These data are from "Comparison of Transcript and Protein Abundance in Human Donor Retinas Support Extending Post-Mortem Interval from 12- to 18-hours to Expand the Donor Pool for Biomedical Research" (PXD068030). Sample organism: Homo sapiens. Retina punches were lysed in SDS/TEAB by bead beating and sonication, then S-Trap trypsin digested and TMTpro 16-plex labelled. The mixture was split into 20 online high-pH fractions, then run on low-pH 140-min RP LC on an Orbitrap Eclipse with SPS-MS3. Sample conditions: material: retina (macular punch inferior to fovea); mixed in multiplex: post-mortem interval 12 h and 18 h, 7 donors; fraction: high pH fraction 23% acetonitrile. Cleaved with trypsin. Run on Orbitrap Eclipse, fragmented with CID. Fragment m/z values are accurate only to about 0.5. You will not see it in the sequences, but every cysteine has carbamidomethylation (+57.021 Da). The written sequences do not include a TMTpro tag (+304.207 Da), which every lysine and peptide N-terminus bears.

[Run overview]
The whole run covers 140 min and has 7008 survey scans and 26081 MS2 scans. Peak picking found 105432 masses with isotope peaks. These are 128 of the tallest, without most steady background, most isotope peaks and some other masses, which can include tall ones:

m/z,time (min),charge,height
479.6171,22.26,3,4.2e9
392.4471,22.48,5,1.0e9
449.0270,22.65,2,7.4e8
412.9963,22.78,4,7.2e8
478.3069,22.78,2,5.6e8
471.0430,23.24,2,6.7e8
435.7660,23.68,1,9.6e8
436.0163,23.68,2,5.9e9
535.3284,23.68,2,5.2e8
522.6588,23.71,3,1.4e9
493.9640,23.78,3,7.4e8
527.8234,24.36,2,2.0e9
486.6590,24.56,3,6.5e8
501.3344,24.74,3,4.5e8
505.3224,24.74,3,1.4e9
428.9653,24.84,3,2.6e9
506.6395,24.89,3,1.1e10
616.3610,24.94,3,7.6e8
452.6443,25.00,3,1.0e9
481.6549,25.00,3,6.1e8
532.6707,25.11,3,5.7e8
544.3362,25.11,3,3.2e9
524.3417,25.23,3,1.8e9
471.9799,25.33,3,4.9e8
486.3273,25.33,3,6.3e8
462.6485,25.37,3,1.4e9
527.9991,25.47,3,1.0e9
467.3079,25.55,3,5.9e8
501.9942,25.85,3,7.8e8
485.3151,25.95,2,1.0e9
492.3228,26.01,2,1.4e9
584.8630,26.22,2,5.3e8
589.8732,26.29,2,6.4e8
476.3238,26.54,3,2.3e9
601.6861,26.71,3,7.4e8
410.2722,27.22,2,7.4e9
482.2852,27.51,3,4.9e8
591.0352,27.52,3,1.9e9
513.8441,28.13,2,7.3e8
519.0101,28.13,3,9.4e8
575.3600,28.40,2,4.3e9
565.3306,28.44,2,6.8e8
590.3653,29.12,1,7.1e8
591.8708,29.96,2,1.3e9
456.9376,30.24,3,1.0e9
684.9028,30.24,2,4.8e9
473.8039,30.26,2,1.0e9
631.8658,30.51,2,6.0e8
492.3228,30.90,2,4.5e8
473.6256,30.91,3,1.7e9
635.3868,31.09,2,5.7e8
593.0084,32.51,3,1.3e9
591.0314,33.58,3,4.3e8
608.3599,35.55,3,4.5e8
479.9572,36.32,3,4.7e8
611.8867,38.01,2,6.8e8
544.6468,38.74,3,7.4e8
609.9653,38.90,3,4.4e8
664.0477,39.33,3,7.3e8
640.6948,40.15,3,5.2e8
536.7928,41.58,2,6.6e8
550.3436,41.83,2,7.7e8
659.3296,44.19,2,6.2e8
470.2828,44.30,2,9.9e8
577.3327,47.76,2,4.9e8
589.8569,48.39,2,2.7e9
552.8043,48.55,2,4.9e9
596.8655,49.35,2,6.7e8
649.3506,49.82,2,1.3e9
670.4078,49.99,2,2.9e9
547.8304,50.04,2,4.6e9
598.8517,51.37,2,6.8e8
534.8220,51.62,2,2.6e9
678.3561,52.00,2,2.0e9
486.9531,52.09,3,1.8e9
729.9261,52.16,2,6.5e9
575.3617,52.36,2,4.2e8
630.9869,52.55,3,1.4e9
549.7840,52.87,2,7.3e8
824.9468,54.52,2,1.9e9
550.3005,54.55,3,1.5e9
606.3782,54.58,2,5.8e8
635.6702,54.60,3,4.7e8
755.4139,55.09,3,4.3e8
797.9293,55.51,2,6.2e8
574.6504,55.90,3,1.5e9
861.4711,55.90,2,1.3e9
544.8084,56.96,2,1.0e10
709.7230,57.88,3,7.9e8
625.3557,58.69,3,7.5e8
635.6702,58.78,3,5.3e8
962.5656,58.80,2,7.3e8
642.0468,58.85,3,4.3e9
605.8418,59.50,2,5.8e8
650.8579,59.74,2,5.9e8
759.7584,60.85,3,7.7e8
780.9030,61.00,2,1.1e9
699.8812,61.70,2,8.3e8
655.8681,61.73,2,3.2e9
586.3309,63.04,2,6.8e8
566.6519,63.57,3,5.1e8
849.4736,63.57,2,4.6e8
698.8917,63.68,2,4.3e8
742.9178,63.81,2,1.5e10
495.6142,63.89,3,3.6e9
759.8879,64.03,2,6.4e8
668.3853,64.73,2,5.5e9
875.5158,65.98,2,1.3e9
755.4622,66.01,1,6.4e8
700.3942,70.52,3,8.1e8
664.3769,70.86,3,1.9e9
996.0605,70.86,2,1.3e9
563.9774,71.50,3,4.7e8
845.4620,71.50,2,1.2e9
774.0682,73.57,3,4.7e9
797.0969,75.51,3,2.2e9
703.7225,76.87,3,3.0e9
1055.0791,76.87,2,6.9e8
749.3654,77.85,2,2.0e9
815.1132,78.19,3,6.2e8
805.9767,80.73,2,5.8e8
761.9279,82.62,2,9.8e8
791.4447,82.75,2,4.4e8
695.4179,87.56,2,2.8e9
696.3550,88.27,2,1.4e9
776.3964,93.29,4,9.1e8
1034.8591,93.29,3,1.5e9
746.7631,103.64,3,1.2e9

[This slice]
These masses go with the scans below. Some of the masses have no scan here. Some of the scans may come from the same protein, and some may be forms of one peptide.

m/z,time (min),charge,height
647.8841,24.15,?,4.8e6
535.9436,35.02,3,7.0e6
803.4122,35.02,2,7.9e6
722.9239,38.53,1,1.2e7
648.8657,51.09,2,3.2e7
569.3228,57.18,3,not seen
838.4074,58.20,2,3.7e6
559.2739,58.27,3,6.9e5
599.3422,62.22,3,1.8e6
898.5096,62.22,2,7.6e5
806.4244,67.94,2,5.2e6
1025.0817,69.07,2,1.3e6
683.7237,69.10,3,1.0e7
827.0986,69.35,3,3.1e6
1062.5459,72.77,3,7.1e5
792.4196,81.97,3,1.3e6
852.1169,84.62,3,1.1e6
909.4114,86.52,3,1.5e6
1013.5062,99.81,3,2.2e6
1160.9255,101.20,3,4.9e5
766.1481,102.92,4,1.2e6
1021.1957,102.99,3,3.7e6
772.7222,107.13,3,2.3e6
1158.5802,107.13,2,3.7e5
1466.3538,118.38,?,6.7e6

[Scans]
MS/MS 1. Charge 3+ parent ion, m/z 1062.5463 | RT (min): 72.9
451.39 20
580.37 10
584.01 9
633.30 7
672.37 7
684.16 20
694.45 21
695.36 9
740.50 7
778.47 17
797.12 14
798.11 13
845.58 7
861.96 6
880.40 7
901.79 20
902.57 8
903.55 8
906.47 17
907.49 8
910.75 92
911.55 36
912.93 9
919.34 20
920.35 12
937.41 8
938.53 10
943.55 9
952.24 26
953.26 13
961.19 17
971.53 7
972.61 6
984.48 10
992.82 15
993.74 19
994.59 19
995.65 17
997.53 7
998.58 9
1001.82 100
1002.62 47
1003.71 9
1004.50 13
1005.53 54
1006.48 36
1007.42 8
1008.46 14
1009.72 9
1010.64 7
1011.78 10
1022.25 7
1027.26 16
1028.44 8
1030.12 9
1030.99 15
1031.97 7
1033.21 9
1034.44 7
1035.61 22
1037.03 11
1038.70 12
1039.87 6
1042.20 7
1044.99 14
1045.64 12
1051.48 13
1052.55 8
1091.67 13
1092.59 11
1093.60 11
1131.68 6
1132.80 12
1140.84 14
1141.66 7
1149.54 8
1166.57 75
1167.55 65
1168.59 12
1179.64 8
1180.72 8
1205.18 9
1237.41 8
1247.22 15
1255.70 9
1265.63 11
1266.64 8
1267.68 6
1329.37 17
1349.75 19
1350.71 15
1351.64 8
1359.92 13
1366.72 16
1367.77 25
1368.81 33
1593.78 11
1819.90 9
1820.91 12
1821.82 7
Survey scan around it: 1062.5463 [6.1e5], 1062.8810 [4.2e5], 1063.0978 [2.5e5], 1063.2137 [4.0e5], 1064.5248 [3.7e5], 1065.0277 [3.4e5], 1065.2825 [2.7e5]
Proposed sequence: GDSTLQVSSGLNENLTVN(deam)GGGWNEK
ID confidence: fairly high
Annotation: 451.39 is y1; 580.37 is y2; 584.01 is y8²⁺; 633.30 is y9²⁺; 694.45 is y3; 695.36 is y3 iso1; 740.50 is y11²⁺; 778.47 is b5; 797.12 is b13²⁺; 861.96 is y13²⁺; 880.40 is y4; 906.47 is b6; 907.49 is b6 iso1; 910.75 is b15²⁺; 937.41 is y5; 952.24 is b16-H2O²⁺; 961.19 is b16²⁺; 994.59 is y6; 1001.82 is b17-H2O²⁺; 1004.50 is y16²⁺; 1005.53 is b7; 1006.48 is b7 iso1; 1038.70 is y17-H2O²⁺; 1051.48 is y7; 1052.55 is y7 iso1; 1131.68 is y19-H2O²⁺; 1140.84 is y19²⁺; 1149.54 is y8-NH3; 1166.57 is y8; 1167.55 is y8 iso1; 1179.64 is b9; 1180.72 is b9 iso1; 1265.63 is y9; 1266.64 is y9 iso1; 1349.75 is b11; 1350.71 is b11 iso1; 1366.72 is y10; 1593.78 is y12; 1819.90 is b15 or y14-NH3

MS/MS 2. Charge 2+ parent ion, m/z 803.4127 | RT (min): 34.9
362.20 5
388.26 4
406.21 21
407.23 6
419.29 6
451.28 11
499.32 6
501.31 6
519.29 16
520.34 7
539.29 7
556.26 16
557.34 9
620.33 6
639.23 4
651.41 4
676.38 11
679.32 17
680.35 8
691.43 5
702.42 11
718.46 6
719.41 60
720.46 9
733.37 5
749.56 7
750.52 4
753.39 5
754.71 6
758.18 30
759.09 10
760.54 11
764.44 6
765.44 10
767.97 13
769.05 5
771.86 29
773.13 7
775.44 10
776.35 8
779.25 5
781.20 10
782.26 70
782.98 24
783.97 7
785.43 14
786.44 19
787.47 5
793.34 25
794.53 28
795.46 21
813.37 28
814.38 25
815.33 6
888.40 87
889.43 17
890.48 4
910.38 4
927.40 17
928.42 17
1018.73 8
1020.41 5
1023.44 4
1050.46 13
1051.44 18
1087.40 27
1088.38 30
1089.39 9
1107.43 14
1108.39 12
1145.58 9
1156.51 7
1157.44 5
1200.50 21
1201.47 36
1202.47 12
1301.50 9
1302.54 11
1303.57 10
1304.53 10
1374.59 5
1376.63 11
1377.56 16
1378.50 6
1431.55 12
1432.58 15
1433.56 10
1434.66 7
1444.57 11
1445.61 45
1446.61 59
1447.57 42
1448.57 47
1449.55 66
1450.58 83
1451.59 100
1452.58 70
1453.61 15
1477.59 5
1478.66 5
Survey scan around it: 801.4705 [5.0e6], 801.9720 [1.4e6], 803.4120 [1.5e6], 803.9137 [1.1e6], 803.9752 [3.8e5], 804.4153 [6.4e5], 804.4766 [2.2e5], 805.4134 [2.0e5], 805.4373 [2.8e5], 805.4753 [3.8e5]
Proposed sequence: TICNPCGPVQR
ID confidence: fairly high
Annotation: 406.21 is b1; 499.32 is y4; 501.31 is b2-H2O; 519.29 is b2; 520.34 is b2 iso1; 539.29 is y5-NH3; 556.26 is y5; 651.41 is a3; 679.32 is b3; 680.35 is b3 iso1; 765.44 is a4; 775.44 is b4-H2O; 793.34 is b4; 794.53 is prec-H2O²⁺; 813.37 is y7; 910.38 is y8-NH3; 927.40 is y8; 1050.46 is b6; 1087.40 is y9; 1107.43 is b7; 1108.39 is b7 iso1; 1200.50 is y10; 1431.55 is b10

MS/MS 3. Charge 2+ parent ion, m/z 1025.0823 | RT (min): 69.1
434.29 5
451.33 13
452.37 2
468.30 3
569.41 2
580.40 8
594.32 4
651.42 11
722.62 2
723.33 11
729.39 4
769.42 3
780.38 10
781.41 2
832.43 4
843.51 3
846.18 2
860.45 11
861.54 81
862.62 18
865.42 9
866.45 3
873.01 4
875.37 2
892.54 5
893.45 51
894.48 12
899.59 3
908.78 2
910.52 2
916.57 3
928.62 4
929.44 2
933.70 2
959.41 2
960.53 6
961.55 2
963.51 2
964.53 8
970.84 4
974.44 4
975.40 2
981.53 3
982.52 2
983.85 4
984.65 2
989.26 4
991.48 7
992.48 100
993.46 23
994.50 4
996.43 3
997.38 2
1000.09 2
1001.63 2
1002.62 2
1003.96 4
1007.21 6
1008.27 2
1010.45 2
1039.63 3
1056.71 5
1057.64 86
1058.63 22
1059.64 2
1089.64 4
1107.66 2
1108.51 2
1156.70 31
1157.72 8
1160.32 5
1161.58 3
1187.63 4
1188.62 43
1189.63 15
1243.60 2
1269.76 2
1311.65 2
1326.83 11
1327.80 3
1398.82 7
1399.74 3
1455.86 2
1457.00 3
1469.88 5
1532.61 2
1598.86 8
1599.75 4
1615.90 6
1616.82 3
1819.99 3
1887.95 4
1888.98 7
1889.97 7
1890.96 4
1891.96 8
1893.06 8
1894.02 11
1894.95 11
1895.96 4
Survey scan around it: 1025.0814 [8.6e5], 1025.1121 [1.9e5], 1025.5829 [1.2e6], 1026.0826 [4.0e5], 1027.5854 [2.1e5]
Proposed sequence: ECEGIVPVPLAEK
ID confidence: high
Annotation: 451.33 is y1; 452.37 is y1 iso1; 580.40 is y2; 594.32 is b2; 651.42 is y3; 723.33 is b3; 780.38 is b4; 781.41 is b4 iso1; 843.51 is y5-H2O; 861.54 is y5; 862.62 is y5 iso1; 865.42 is a5; 875.37 is b5-H2O; 893.45 is b5; 894.48 is b5 iso1; 960.53 is y6; 961.55 is y6 iso1; 964.53 is a6; 974.44 is b6-H2O; 975.40 is b6-H2O iso1; 992.48 is b6; 993.46 is b6 iso1; 1039.63 is y7-H2O; 1057.64 is y7; 1058.63 is y7 iso1; 1089.64 is b7; 1156.70 is y8; 1157.72 is y8 iso1; 1188.62 is b8; 1189.63 is b8 iso1; 1269.76 is y9; 1326.83 is y10; 1327.80 is y10 iso1; 1398.82 is b10; 1399.74 is b10 iso1; 1455.86 is y11; 1457.00 is y11 iso1; 1469.88 is b11; 1615.90 is y12; 1616.82 is y12 iso1

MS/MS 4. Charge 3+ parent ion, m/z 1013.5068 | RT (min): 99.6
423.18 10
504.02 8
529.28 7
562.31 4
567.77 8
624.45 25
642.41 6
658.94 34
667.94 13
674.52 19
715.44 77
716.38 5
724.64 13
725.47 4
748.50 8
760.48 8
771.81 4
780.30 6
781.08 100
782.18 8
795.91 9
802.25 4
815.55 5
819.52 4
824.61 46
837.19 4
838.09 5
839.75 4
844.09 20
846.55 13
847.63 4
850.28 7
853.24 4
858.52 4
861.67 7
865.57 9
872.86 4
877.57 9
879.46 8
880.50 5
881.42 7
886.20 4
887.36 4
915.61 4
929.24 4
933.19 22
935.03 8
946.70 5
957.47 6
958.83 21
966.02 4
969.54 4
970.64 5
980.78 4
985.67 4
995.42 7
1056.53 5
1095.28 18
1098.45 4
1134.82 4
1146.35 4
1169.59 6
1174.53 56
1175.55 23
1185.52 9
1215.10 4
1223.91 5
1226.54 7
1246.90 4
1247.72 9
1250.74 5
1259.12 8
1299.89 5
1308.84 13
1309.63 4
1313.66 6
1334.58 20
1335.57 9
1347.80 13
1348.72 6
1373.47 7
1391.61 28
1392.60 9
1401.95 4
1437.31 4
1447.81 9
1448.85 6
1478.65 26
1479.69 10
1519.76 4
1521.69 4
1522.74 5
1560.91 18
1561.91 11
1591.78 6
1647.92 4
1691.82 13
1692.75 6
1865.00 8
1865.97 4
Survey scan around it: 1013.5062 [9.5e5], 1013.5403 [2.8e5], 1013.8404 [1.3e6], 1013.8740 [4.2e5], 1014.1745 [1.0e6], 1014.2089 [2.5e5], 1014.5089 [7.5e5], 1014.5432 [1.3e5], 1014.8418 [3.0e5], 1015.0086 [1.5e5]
Proposed sequence: GSLSVEEQLSLISGCPNIQEAVEGAM(ox)
ID confidence: fairly high
Annotation: 423.18 is y4; 562.31 is b3; 567.77 is b8²⁺; 624.45 is b9²⁺; 667.94 is b10²⁺; 724.64 is b11²⁺; 748.50 is b5; 781.08 is b12²⁺; 815.55 is b13-H2O²⁺; 824.61 is b13²⁺; 844.09 is b14-H2O²⁺ or y16-H2O²⁺; 877.57 is b6; 933.19 is b15²⁺; 1095.28 is b18²⁺; 1174.53 is y11; 1175.55 is y11 iso1; 1247.72 is b9; 1259.12 is b21²⁺; 1308.84 is b22²⁺; 1334.58 is y12; 1335.57 is y12 iso1; 1391.61 is y13; 1392.60 is y13 iso1; 1437.31 is b25²⁺; 1447.81 is b11; 1448.85 is b11 iso1; 1478.65 is y14; 1479.69 is y14 iso1; 1560.91 is b12; 1561.91 is b12 iso1; 1591.78 is y15; 1647.92 is b13; 1865.00 is b15; 1865.97 is b15 iso1

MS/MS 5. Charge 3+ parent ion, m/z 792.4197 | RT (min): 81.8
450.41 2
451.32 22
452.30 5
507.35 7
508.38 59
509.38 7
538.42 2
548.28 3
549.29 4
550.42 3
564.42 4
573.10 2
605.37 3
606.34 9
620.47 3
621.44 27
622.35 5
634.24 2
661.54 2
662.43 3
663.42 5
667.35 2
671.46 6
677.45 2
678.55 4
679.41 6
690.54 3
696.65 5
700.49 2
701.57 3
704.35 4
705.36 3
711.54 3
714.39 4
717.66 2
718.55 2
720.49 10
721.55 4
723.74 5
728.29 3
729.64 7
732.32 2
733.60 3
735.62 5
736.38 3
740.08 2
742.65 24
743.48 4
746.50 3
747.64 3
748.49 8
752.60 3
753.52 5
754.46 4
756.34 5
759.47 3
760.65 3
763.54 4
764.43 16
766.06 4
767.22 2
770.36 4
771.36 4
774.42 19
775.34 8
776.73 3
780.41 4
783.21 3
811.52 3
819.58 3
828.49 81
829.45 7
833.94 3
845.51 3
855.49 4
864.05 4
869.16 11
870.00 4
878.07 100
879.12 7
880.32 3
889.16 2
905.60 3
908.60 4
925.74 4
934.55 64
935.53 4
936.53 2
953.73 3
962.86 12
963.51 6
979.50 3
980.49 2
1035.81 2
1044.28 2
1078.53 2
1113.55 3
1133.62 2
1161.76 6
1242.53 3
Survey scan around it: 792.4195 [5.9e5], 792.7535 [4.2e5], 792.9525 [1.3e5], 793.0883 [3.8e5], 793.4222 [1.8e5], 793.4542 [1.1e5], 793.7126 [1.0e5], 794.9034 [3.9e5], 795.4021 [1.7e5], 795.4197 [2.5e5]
Proposed sequence: SNVDMDFEVENAVLGK
ID confidence: high
Annotation: 451.32 is y1; 452.30 is y1 iso1; 508.38 is y2; 509.38 is y2 iso1; 605.37 is b3; 621.44 is y3; 622.35 is y3 iso1; 720.49 is y4; 721.55 is y4 iso1; 774.42 is y5-NH3; 775.34 is y5-NH3 iso1; 828.49 is y12²⁺ or b12²⁺; 869.16 is b13-H2O²⁺; 878.07 is b13²⁺; 905.60 is y6; 934.55 is b14²⁺; 962.86 is b15²⁺; 1113.55 is b7; 1133.62 is y8; 1242.53 is b8

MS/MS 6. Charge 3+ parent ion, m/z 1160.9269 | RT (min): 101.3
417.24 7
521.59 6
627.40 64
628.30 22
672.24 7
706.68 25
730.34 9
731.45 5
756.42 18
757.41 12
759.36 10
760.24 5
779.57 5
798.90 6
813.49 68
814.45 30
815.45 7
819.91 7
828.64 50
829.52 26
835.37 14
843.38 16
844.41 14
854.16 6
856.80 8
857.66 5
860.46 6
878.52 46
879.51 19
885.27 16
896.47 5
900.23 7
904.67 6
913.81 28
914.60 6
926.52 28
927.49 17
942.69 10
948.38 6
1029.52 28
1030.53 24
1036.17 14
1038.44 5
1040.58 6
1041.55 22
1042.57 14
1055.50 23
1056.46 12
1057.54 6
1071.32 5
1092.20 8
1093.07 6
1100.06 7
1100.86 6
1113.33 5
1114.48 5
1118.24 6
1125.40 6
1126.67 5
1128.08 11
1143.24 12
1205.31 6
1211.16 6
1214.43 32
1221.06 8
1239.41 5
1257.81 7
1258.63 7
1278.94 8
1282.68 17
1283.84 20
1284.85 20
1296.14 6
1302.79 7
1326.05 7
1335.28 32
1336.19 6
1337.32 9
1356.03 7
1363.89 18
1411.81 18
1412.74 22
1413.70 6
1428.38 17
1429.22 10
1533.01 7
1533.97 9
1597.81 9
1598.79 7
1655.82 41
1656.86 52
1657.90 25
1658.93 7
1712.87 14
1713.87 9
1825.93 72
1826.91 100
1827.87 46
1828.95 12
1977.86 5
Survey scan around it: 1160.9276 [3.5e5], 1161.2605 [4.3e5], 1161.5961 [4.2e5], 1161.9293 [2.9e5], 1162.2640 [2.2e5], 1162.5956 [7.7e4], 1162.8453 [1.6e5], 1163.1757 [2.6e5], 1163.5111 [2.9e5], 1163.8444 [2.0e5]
Proposed sequence: ASQTSVYLQEWDIPFEQVELGEPIGQGR
ID confidence: high
Annotation: 417.24 is y4; 627.40 is y6; 628.30 is y6 iso1; 706.68 is y13²⁺ or b10²⁺; 756.42 is y7; 779.57 is b5; 813.49 is y8; 814.45 is y8 iso1; 828.64 is y15²⁺; 860.46 is b6-H2O; 878.52 is b6; 879.51 is b6 iso1; 885.27 is y16²⁺; 926.52 is y9; 927.49 is y9 iso1; 942.69 is y17²⁺; 1038.44 is y10-NH3; 1041.55 is b7; 1042.57 is b7 iso1; 1055.50 is y10; 1056.46 is y10 iso1; 1126.67 is a8; 1282.68 is y12 or b9; 1411.81 is y13 or b10; 1533.01 is b24²⁺; 1597.81 is b11; 1598.79 is b11 iso1; 1655.82 is y15; 1656.86 is y15 iso1; 1712.87 is b12; 1713.87 is b12 iso1; 1825.93 is b13; 1826.91 is b13 iso1

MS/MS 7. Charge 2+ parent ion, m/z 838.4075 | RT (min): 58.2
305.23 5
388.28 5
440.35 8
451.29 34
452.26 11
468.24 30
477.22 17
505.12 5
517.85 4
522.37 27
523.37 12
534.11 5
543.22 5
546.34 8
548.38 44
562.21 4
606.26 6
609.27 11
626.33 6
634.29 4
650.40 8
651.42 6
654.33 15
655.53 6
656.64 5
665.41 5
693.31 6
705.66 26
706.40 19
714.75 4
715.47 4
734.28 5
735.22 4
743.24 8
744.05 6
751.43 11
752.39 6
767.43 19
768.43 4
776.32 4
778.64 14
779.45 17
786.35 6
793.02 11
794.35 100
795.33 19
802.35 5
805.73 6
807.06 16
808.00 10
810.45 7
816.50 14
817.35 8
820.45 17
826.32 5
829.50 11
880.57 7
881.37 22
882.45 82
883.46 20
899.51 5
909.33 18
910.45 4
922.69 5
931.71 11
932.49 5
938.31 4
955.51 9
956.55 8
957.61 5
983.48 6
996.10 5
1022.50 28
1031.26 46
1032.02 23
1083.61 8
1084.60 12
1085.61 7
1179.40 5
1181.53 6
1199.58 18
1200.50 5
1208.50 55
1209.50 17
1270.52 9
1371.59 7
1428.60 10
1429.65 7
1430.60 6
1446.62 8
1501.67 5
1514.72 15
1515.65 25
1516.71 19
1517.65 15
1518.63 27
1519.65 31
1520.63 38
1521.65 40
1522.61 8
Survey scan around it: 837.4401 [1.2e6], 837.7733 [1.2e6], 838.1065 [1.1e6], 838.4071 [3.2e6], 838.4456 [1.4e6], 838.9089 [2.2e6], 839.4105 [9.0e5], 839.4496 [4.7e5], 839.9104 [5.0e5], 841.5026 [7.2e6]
Proposed sequence: YWLDTSEACAR
ID confidence: high
Annotation: 440.35 is a1; 468.24 is b1; 477.22 is y4; 606.26 is y5; 626.33 is a2; 654.33 is b2; 693.31 is y6; 767.43 is b3; 768.43 is b3 iso1; 776.32 is y7-H2O; 794.35 is y7; 795.33 is y7 iso1; 829.50 is prec-H2O²⁺; 882.45 is b4; 883.46 is b4 iso1; 909.33 is y8; 910.45 is y8 iso1; 955.51 is a5; 983.48 is b5; 1022.50 is y9; 1181.53 is b7-H2O; 1199.58 is b7; 1200.50 is b7 iso1; 1208.50 is y10; 1209.50 is y10 iso1; 1270.52 is b8; 1430.60 is b9; 1501.67 is b10

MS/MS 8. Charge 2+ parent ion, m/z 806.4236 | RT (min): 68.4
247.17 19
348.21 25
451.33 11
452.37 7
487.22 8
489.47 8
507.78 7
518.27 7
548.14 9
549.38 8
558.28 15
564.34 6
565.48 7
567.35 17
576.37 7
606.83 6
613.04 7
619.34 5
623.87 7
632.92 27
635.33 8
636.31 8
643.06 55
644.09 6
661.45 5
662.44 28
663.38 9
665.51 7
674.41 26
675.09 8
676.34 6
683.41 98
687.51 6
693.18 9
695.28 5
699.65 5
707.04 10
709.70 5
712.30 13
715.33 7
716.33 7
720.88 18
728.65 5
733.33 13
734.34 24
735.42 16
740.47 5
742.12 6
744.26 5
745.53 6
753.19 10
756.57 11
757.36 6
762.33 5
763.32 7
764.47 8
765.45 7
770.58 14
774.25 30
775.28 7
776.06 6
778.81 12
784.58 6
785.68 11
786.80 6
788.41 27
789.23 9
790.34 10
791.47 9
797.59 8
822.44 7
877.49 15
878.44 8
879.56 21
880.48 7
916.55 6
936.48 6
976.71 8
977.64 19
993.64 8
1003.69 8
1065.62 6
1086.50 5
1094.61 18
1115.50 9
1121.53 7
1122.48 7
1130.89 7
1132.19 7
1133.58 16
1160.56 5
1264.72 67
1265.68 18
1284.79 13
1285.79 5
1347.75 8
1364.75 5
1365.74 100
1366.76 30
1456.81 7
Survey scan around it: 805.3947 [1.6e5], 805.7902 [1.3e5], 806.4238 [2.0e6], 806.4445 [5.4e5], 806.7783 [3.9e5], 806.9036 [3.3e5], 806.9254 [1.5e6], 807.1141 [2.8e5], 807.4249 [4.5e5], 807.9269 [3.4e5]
Proposed sequence: SVGM(ox)IAGGTGITPM
ID confidence: high
Annotation: 247.17 is y2; 348.21 is y3; 518.27 is y5; 619.34 is y6; 676.34 is y7; 695.28 is b4; 715.33 is y8-H2O; 733.33 is y8; 797.59 is prec-H2O²⁺; 879.56 is b6; 880.48 is b6 iso1; 936.48 is b7; 993.64 is b8; 1094.61 is b9; 1121.53 is y12; 1133.58 is b10-H2O; 1264.72 is b11; 1265.68 is b11 iso1; 1347.75 is b12-H2O; 1365.74 is b12; 1366.76 is b12 iso1

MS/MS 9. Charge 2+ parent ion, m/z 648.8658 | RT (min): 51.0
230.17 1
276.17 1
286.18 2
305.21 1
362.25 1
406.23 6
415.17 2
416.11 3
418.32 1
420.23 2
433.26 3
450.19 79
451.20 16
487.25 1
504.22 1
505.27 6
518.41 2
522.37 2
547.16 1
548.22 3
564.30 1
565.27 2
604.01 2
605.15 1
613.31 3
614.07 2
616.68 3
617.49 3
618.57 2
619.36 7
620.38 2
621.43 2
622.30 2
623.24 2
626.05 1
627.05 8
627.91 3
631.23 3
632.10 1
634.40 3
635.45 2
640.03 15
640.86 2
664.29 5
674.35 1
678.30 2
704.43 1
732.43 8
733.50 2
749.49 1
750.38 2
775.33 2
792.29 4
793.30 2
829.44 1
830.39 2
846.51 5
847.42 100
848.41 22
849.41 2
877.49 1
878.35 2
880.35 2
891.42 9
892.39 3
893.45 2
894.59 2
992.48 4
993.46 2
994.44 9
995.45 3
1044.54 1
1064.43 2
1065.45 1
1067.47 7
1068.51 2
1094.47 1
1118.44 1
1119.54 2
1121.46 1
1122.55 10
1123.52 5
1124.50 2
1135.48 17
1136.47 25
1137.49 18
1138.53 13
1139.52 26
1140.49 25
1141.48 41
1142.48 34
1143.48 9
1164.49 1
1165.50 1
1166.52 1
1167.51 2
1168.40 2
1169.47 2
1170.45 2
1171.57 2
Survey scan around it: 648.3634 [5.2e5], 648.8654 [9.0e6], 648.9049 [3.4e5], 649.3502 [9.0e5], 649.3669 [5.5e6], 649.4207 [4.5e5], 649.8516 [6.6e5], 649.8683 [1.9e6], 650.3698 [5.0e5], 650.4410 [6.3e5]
Proposed sequence: TVNLDFQR
ID confidence: high
Annotation: 406.23 is b1; 433.26 is y3-NH3; 450.19 is y3; 451.20 is y3 iso1; 505.27 is b2; 548.22 is y4-NH3; 565.27 is y4; 619.36 is b3; 620.38 is b3 iso1; 640.03 is prec-H2O²⁺; 732.43 is b4; 733.50 is b4 iso1; 775.33 is y6-NH3; 792.29 is y6; 793.30 is y6 iso1; 830.39 is b5-NH3; 847.42 is b5; 848.41 is b5 iso1; 891.42 is y7; 892.39 is y7 iso1; 994.44 is b6; 995.45 is b6 iso1; 1122.55 is b7; 1123.52 is b7 iso1

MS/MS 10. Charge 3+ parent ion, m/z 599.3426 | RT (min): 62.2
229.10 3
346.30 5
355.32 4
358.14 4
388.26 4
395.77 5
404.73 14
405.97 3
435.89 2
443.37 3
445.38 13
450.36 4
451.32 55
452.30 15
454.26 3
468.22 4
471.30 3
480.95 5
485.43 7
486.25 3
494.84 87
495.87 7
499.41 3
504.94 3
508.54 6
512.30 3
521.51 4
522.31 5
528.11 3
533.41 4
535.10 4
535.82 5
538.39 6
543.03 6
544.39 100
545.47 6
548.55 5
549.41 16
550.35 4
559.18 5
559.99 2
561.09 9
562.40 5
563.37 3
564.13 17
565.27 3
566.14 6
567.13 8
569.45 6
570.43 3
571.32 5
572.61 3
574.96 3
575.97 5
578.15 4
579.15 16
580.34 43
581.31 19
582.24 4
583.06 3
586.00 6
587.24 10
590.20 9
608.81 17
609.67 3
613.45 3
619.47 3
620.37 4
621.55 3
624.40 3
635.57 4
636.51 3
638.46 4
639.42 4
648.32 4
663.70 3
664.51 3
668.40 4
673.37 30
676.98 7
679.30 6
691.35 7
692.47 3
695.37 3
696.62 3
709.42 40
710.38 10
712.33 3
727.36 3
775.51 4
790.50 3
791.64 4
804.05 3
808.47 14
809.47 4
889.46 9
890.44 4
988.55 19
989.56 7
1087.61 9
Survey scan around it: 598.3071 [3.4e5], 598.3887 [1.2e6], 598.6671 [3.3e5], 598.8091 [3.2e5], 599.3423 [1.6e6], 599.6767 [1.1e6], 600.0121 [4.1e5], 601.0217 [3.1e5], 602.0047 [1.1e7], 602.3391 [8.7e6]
Proposed sequence: LMPENVVEEK
ID confidence: high
Annotation: 404.73 is y4²⁺; 445.38 is b5²⁺ or y5-H2O²⁺; 451.32 is y1; 452.30 is y1 iso1; 494.84 is b6²⁺; 544.39 is b7²⁺; 549.41 is b2; 550.35 is b2 iso1; 580.34 is y2; 581.31 is y2 iso1; 608.81 is b8²⁺; 673.37 is b9²⁺; 691.35 is y3-H2O; 709.42 is y3; 710.38 is y3 iso1; 775.51 is b4; 790.50 is y4-H2O; 808.47 is y4; 809.47 is y4 iso1; 889.46 is b5; 890.44 is b5 iso1; 988.55 is b6; 989.56 is b6 iso1; 1087.61 is b7

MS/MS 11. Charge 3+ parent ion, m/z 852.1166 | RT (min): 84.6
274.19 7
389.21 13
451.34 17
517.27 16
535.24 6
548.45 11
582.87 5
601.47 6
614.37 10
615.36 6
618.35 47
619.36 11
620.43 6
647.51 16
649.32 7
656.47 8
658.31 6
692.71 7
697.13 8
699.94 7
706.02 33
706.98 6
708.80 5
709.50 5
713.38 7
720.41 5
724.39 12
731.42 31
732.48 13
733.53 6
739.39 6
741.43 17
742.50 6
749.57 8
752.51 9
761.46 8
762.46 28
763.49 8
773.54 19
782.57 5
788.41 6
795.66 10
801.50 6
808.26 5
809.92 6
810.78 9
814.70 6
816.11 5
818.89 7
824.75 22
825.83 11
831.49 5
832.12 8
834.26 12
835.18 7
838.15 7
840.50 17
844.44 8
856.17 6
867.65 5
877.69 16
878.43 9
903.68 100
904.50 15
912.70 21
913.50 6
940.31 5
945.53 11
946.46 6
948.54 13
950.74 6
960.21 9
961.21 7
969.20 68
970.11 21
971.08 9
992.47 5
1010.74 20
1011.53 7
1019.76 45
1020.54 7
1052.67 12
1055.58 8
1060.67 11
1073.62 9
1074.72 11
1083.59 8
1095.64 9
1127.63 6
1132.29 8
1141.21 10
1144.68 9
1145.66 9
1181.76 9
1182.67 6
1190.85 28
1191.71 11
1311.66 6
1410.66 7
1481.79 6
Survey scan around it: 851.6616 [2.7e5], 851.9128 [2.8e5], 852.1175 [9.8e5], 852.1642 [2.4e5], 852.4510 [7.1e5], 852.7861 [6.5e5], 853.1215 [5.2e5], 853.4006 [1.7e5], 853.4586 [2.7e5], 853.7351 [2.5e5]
Proposed sequence: TGDAISVM(ox)SEVAQTLLTQDVR
ID confidence: high
Annotation: 274.19 is y2; 389.21 is y3; 517.27 is y4; 548.45 is b8²⁺; 618.35 is y5; 619.36 is y5 iso1; 647.51 is b10-H2O²⁺; 649.32 is b4; 656.47 is b10²⁺; 706.02 is b11²⁺; 713.38 is y6-H2O; 731.42 is y6; 732.48 is y6 iso1; 741.43 is b12²⁺; 762.46 is b5; 763.49 is b5 iso1; 831.49 is b6-H2O; 903.68 is b15-H2O²⁺; 912.70 is b15²⁺; 945.53 is y8; 946.46 is y8 iso1; 948.54 is b7; 960.21 is b16-H2O²⁺; 969.20 is b16²⁺; 1010.74 is b17-H2O²⁺; 1019.76 is b17²⁺; 1055.58 is y9-H2O; 1073.62 is y9; 1074.72 is b18-H2O²⁺; 1083.59 is b18²⁺; 1095.64 is b8; 1127.63 is y10-NH3; 1141.21 is b19²⁺; 1144.68 is y10; 1181.76 is b20-H2O²⁺; 1190.85 is b20²⁺; 1311.66 is b10; 1410.66 is b11; 1481.79 is b12

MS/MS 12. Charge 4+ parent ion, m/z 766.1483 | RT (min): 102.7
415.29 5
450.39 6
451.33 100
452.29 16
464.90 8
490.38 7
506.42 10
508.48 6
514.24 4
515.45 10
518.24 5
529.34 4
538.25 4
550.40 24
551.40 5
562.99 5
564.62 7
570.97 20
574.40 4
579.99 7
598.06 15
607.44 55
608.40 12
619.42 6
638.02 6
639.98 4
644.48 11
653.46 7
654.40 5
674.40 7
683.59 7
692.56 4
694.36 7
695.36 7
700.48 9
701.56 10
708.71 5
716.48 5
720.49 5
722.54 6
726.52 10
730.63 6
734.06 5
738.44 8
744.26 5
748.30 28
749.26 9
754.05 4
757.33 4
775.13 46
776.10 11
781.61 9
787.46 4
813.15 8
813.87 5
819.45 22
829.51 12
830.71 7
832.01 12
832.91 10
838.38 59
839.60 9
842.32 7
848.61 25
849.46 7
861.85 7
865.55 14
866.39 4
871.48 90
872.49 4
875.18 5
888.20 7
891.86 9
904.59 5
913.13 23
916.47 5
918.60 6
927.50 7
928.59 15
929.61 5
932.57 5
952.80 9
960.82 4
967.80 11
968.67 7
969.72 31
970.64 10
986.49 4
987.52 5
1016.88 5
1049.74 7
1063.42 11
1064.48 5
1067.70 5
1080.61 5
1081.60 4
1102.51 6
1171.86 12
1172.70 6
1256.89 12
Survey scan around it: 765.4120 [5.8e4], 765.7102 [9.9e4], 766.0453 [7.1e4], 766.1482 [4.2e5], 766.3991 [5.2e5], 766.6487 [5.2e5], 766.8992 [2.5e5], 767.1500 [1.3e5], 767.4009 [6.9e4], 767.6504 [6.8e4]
Proposed sequence: NAPLEVTEENFFEICDELGVK
ID confidence: high
Annotation: 451.33 is y1; 452.29 is y1 iso1; 490.38 is b2; 515.45 is b7²⁺; 550.40 is y2; 551.40 is y2 iso1; 607.44 is y3; 608.40 is y3 iso1; 644.48 is b9²⁺; 700.48 is b4; 701.56 is b10²⁺; 720.49 is y4; 775.13 is b11²⁺; 829.51 is b5; 848.61 is b12²⁺; 913.13 is b13²⁺; 928.59 is b6; 929.61 is b6 iso1; 952.80 is y13²⁺; 969.72 is b14²⁺; 1067.70 is y15²⁺; 1171.86 is b17²⁺; 1256.89 is b19²⁺

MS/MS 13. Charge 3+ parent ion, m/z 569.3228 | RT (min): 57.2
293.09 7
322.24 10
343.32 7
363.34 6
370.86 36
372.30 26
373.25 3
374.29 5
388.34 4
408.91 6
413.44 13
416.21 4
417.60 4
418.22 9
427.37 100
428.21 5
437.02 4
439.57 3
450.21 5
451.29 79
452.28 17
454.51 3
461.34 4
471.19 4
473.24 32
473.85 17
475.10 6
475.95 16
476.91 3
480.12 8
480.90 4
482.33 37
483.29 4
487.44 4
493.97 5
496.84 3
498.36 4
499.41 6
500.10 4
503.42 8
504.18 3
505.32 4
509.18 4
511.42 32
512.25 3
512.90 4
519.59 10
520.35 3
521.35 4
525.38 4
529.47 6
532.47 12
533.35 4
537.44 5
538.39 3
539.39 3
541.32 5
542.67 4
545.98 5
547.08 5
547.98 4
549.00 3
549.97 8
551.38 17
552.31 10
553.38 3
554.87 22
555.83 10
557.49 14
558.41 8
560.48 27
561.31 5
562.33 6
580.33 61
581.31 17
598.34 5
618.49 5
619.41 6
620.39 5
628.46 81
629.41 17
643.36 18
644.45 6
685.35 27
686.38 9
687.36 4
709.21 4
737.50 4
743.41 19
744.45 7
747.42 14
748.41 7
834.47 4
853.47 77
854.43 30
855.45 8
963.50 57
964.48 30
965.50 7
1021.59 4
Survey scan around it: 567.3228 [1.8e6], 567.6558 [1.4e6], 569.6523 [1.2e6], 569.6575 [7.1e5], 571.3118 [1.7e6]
Proposed sequence: ISLESEYEK
ID confidence: high
Annotation: 372.30 is y3²⁺; 418.22 is b1 or b5²⁺; 451.29 is y1; 452.28 is y1 iso1; 473.24 is b6-H2O²⁺; 480.12 is y5²⁺; 482.33 is b6²⁺; 505.32 is b2; 554.87 is b7-H2O²⁺; 562.33 is y2-H2O; 580.33 is y2; 581.31 is y2 iso1; 618.49 is b3; 628.46 is b8²⁺; 743.41 is y3; 744.45 is y3 iso1; 747.42 is b4; 748.41 is b4 iso1; 834.47 is b5; 963.50 is b6; 964.48 is b6 iso1

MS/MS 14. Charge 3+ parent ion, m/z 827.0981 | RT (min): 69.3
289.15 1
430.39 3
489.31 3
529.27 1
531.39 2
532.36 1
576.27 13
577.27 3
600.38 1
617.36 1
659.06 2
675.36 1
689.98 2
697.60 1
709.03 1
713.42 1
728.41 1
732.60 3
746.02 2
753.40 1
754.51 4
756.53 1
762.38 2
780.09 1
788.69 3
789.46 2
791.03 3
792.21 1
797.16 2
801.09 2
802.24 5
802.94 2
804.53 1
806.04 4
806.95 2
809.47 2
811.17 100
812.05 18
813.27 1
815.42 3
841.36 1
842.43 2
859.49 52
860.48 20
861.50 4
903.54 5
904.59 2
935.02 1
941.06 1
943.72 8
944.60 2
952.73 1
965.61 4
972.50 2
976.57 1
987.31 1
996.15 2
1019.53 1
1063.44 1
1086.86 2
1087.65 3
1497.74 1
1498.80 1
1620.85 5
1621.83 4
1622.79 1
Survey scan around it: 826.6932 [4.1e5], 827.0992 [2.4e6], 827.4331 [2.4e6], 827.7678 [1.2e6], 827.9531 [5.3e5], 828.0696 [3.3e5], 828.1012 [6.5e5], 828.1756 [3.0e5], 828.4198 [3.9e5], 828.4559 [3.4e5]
Proposed sequence: LLSEGVCTNDNIPSVSSINR
ID confidence: high
Annotation: 430.39 is y8²⁺; 489.31 is y4; 576.27 is y5; 577.27 is y5 iso1; 754.51 is b11²⁺; 811.17 is b12²⁺; 859.49 is y8; 860.48 is y8 iso1; 903.54 is b6; 904.59 is b6 iso1; 943.72 is b15-H2O²⁺; 1620.85 is b12; 1621.83 is b12 iso1

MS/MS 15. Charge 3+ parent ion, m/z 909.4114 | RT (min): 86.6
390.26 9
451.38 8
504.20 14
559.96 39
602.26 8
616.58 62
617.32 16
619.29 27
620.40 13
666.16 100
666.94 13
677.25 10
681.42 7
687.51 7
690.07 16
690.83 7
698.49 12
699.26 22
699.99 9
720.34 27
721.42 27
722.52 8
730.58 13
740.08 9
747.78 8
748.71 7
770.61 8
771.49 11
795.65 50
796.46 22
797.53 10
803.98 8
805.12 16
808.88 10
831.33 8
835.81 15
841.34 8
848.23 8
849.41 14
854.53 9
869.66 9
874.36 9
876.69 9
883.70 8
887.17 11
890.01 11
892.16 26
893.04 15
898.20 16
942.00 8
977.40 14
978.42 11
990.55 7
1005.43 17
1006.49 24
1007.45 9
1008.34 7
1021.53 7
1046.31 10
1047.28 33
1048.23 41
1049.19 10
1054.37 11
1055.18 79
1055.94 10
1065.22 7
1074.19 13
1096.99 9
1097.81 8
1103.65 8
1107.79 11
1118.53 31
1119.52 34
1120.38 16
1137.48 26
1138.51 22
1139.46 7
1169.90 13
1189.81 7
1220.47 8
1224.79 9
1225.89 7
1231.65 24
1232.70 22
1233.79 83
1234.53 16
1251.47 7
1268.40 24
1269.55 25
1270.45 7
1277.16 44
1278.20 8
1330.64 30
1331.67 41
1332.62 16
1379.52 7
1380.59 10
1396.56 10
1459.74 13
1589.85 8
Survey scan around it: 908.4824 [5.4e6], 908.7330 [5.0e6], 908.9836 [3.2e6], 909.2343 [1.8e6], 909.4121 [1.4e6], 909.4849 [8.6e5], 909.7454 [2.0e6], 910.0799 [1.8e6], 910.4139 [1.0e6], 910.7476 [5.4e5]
Proposed sequence: YCDFDILVQMCEQTDNQSR
ID confidence: high
Annotation: 390.26 is y3; 504.20 is y4; 559.96 is b6²⁺; 602.26 is y5-NH3; 616.58 is b7²⁺; 619.29 is y5; 620.40 is y5 iso1; 699.26 is y11²⁺; 720.34 is y6; 795.65 is b10²⁺; 805.12 is y13²⁺; 831.33 is y7-NH3; 977.40 is y8; 1005.43 is b5; 1118.53 is b6; 1137.48 is y9; 1138.51 is y9 iso1; 1231.65 is b7; 1232.70 is b7 iso1; 1251.47 is y10-NH3; 1330.64 is b8; 1379.52 is y11-NH3; 1396.56 is y11; 1589.85 is b10

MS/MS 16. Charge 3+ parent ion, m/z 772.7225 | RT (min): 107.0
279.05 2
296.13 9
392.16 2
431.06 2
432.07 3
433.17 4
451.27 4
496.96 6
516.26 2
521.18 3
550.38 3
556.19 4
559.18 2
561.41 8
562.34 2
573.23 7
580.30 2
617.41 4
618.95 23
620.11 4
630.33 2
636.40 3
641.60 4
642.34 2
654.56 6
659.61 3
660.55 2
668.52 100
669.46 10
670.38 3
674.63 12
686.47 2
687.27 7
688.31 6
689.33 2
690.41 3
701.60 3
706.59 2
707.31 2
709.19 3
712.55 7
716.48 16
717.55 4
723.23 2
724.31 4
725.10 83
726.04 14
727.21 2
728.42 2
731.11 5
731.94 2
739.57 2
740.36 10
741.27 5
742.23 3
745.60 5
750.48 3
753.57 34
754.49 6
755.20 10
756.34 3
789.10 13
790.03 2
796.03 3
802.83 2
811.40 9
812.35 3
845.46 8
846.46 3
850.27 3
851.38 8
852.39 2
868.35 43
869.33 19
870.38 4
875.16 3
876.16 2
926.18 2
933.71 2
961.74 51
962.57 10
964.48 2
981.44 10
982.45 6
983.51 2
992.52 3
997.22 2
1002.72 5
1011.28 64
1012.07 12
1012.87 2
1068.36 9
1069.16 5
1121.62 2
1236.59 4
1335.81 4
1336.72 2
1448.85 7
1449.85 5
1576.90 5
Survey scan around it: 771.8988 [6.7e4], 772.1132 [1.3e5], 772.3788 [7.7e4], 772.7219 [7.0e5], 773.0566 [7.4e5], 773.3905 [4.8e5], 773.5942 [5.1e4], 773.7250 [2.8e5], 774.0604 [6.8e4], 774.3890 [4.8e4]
Proposed sequence: QALVEFEDVLGACNAVNY
ID confidence: fairly high
Annotation: 296.13 is y2; 561.41 is b7²⁺; 580.30 is y5; 617.41 is b3; 618.95 is b8²⁺; 668.52 is b9²⁺; 716.48 is b4; 717.55 is b4 iso1; 725.10 is b10²⁺; 740.36 is y6; 741.27 is y6 iso1; 753.57 is b11²⁺; 789.10 is b12²⁺; 811.40 is y7; 812.35 is y7 iso1; 845.46 is b5; 846.46 is b5 iso1; 851.38 is y8-NH3; 852.39 is y8-NH3 iso1; 868.35 is y8; 869.33 is y8 iso1; 961.74 is b15²⁺; 981.44 is y9; 982.45 is y9 iso1; 992.52 is b6; 1011.28 is b16²⁺; 1068.36 is b17²⁺; 1121.62 is b7; 1236.59 is b8; 1335.81 is b9; 1336.72 is b9 iso1; 1448.85 is b10; 1449.85 is b10 iso1; 1576.90 is b12

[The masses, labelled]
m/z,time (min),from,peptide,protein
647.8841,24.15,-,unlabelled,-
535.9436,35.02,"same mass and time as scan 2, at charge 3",TICNPCGPVQR,HNRNPL
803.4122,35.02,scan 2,TICNPCGPVQR,HNRNPL
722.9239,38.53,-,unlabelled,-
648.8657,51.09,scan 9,TVNLDFQR,ASAH1
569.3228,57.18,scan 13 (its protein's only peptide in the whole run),ISLESEYEK,COX16 (rests on one peptide)
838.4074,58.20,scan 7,YWLDTSEACAR,NRBP2
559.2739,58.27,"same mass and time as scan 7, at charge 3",YWLDTSEACAR,NRBP2
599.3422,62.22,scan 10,LMPENVVEEK,NRBP2
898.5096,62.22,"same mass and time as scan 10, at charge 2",LMPENVVEEK,NRBP2
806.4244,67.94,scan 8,SVGM(ox)IAGGTGITPM,CYB5R3
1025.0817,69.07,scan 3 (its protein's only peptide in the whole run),ECEGIVPVPLAEK,MRPS6 (rests on one peptide)
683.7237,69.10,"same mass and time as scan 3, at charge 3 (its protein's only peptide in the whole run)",ECEGIVPVPLAEK,MRPS6 (rests on one peptide)
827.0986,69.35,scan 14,LLSEGVCTNDNIPSVSSINR,PAX6
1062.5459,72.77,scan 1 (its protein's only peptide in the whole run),GDSTLQVSSGLNENLTVN(deam)GGGWNEK,MTDH (rests on one peptide)
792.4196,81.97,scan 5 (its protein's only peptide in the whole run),SNVDMDFEVENAVLGK,F13A1 (rests on one peptide)
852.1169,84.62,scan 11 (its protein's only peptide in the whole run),TGDAISVM(ox)SEVAQTLLTQDVR,AGPAT1 (rests on one peptide)
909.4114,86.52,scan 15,YCDFDILVQMCEQTDNQSR,NUP133
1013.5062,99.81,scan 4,GSLSVEEQLSLISGCPNIQEAVEGAM(ox),CRYL1
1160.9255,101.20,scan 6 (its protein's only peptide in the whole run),ASQTSVYLQEWDIPFEQVELGEPIGQGR,KSR1 (rests on one peptide)
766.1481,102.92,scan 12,NAPLEVTEENFFEICDELGVK,HNRNPL
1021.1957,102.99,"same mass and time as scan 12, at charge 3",NAPLEVTEENFFEICDELGVK,HNRNPL
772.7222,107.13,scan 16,QALVEFEDVLGACNAVNY,HNRNPL
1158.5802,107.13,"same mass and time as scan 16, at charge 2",QALVEFEDVLGACNAVNY,HNRNPL
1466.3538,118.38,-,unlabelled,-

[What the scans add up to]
- Scans 2, 12 and 16: 3 peptides of Heterogeneous nuclear ribonucleoprotein L (HNRNPL, P14866). These scans cover residues 139-156, 213-223 and 507-527 of its 589 residues.
- Scans 7 and 10: 2 peptides of Nuclear receptor-binding protein 2 (NRBP2, Q9NSY0). These scans cover residues 108-118 and 326-335 of its 501 residues.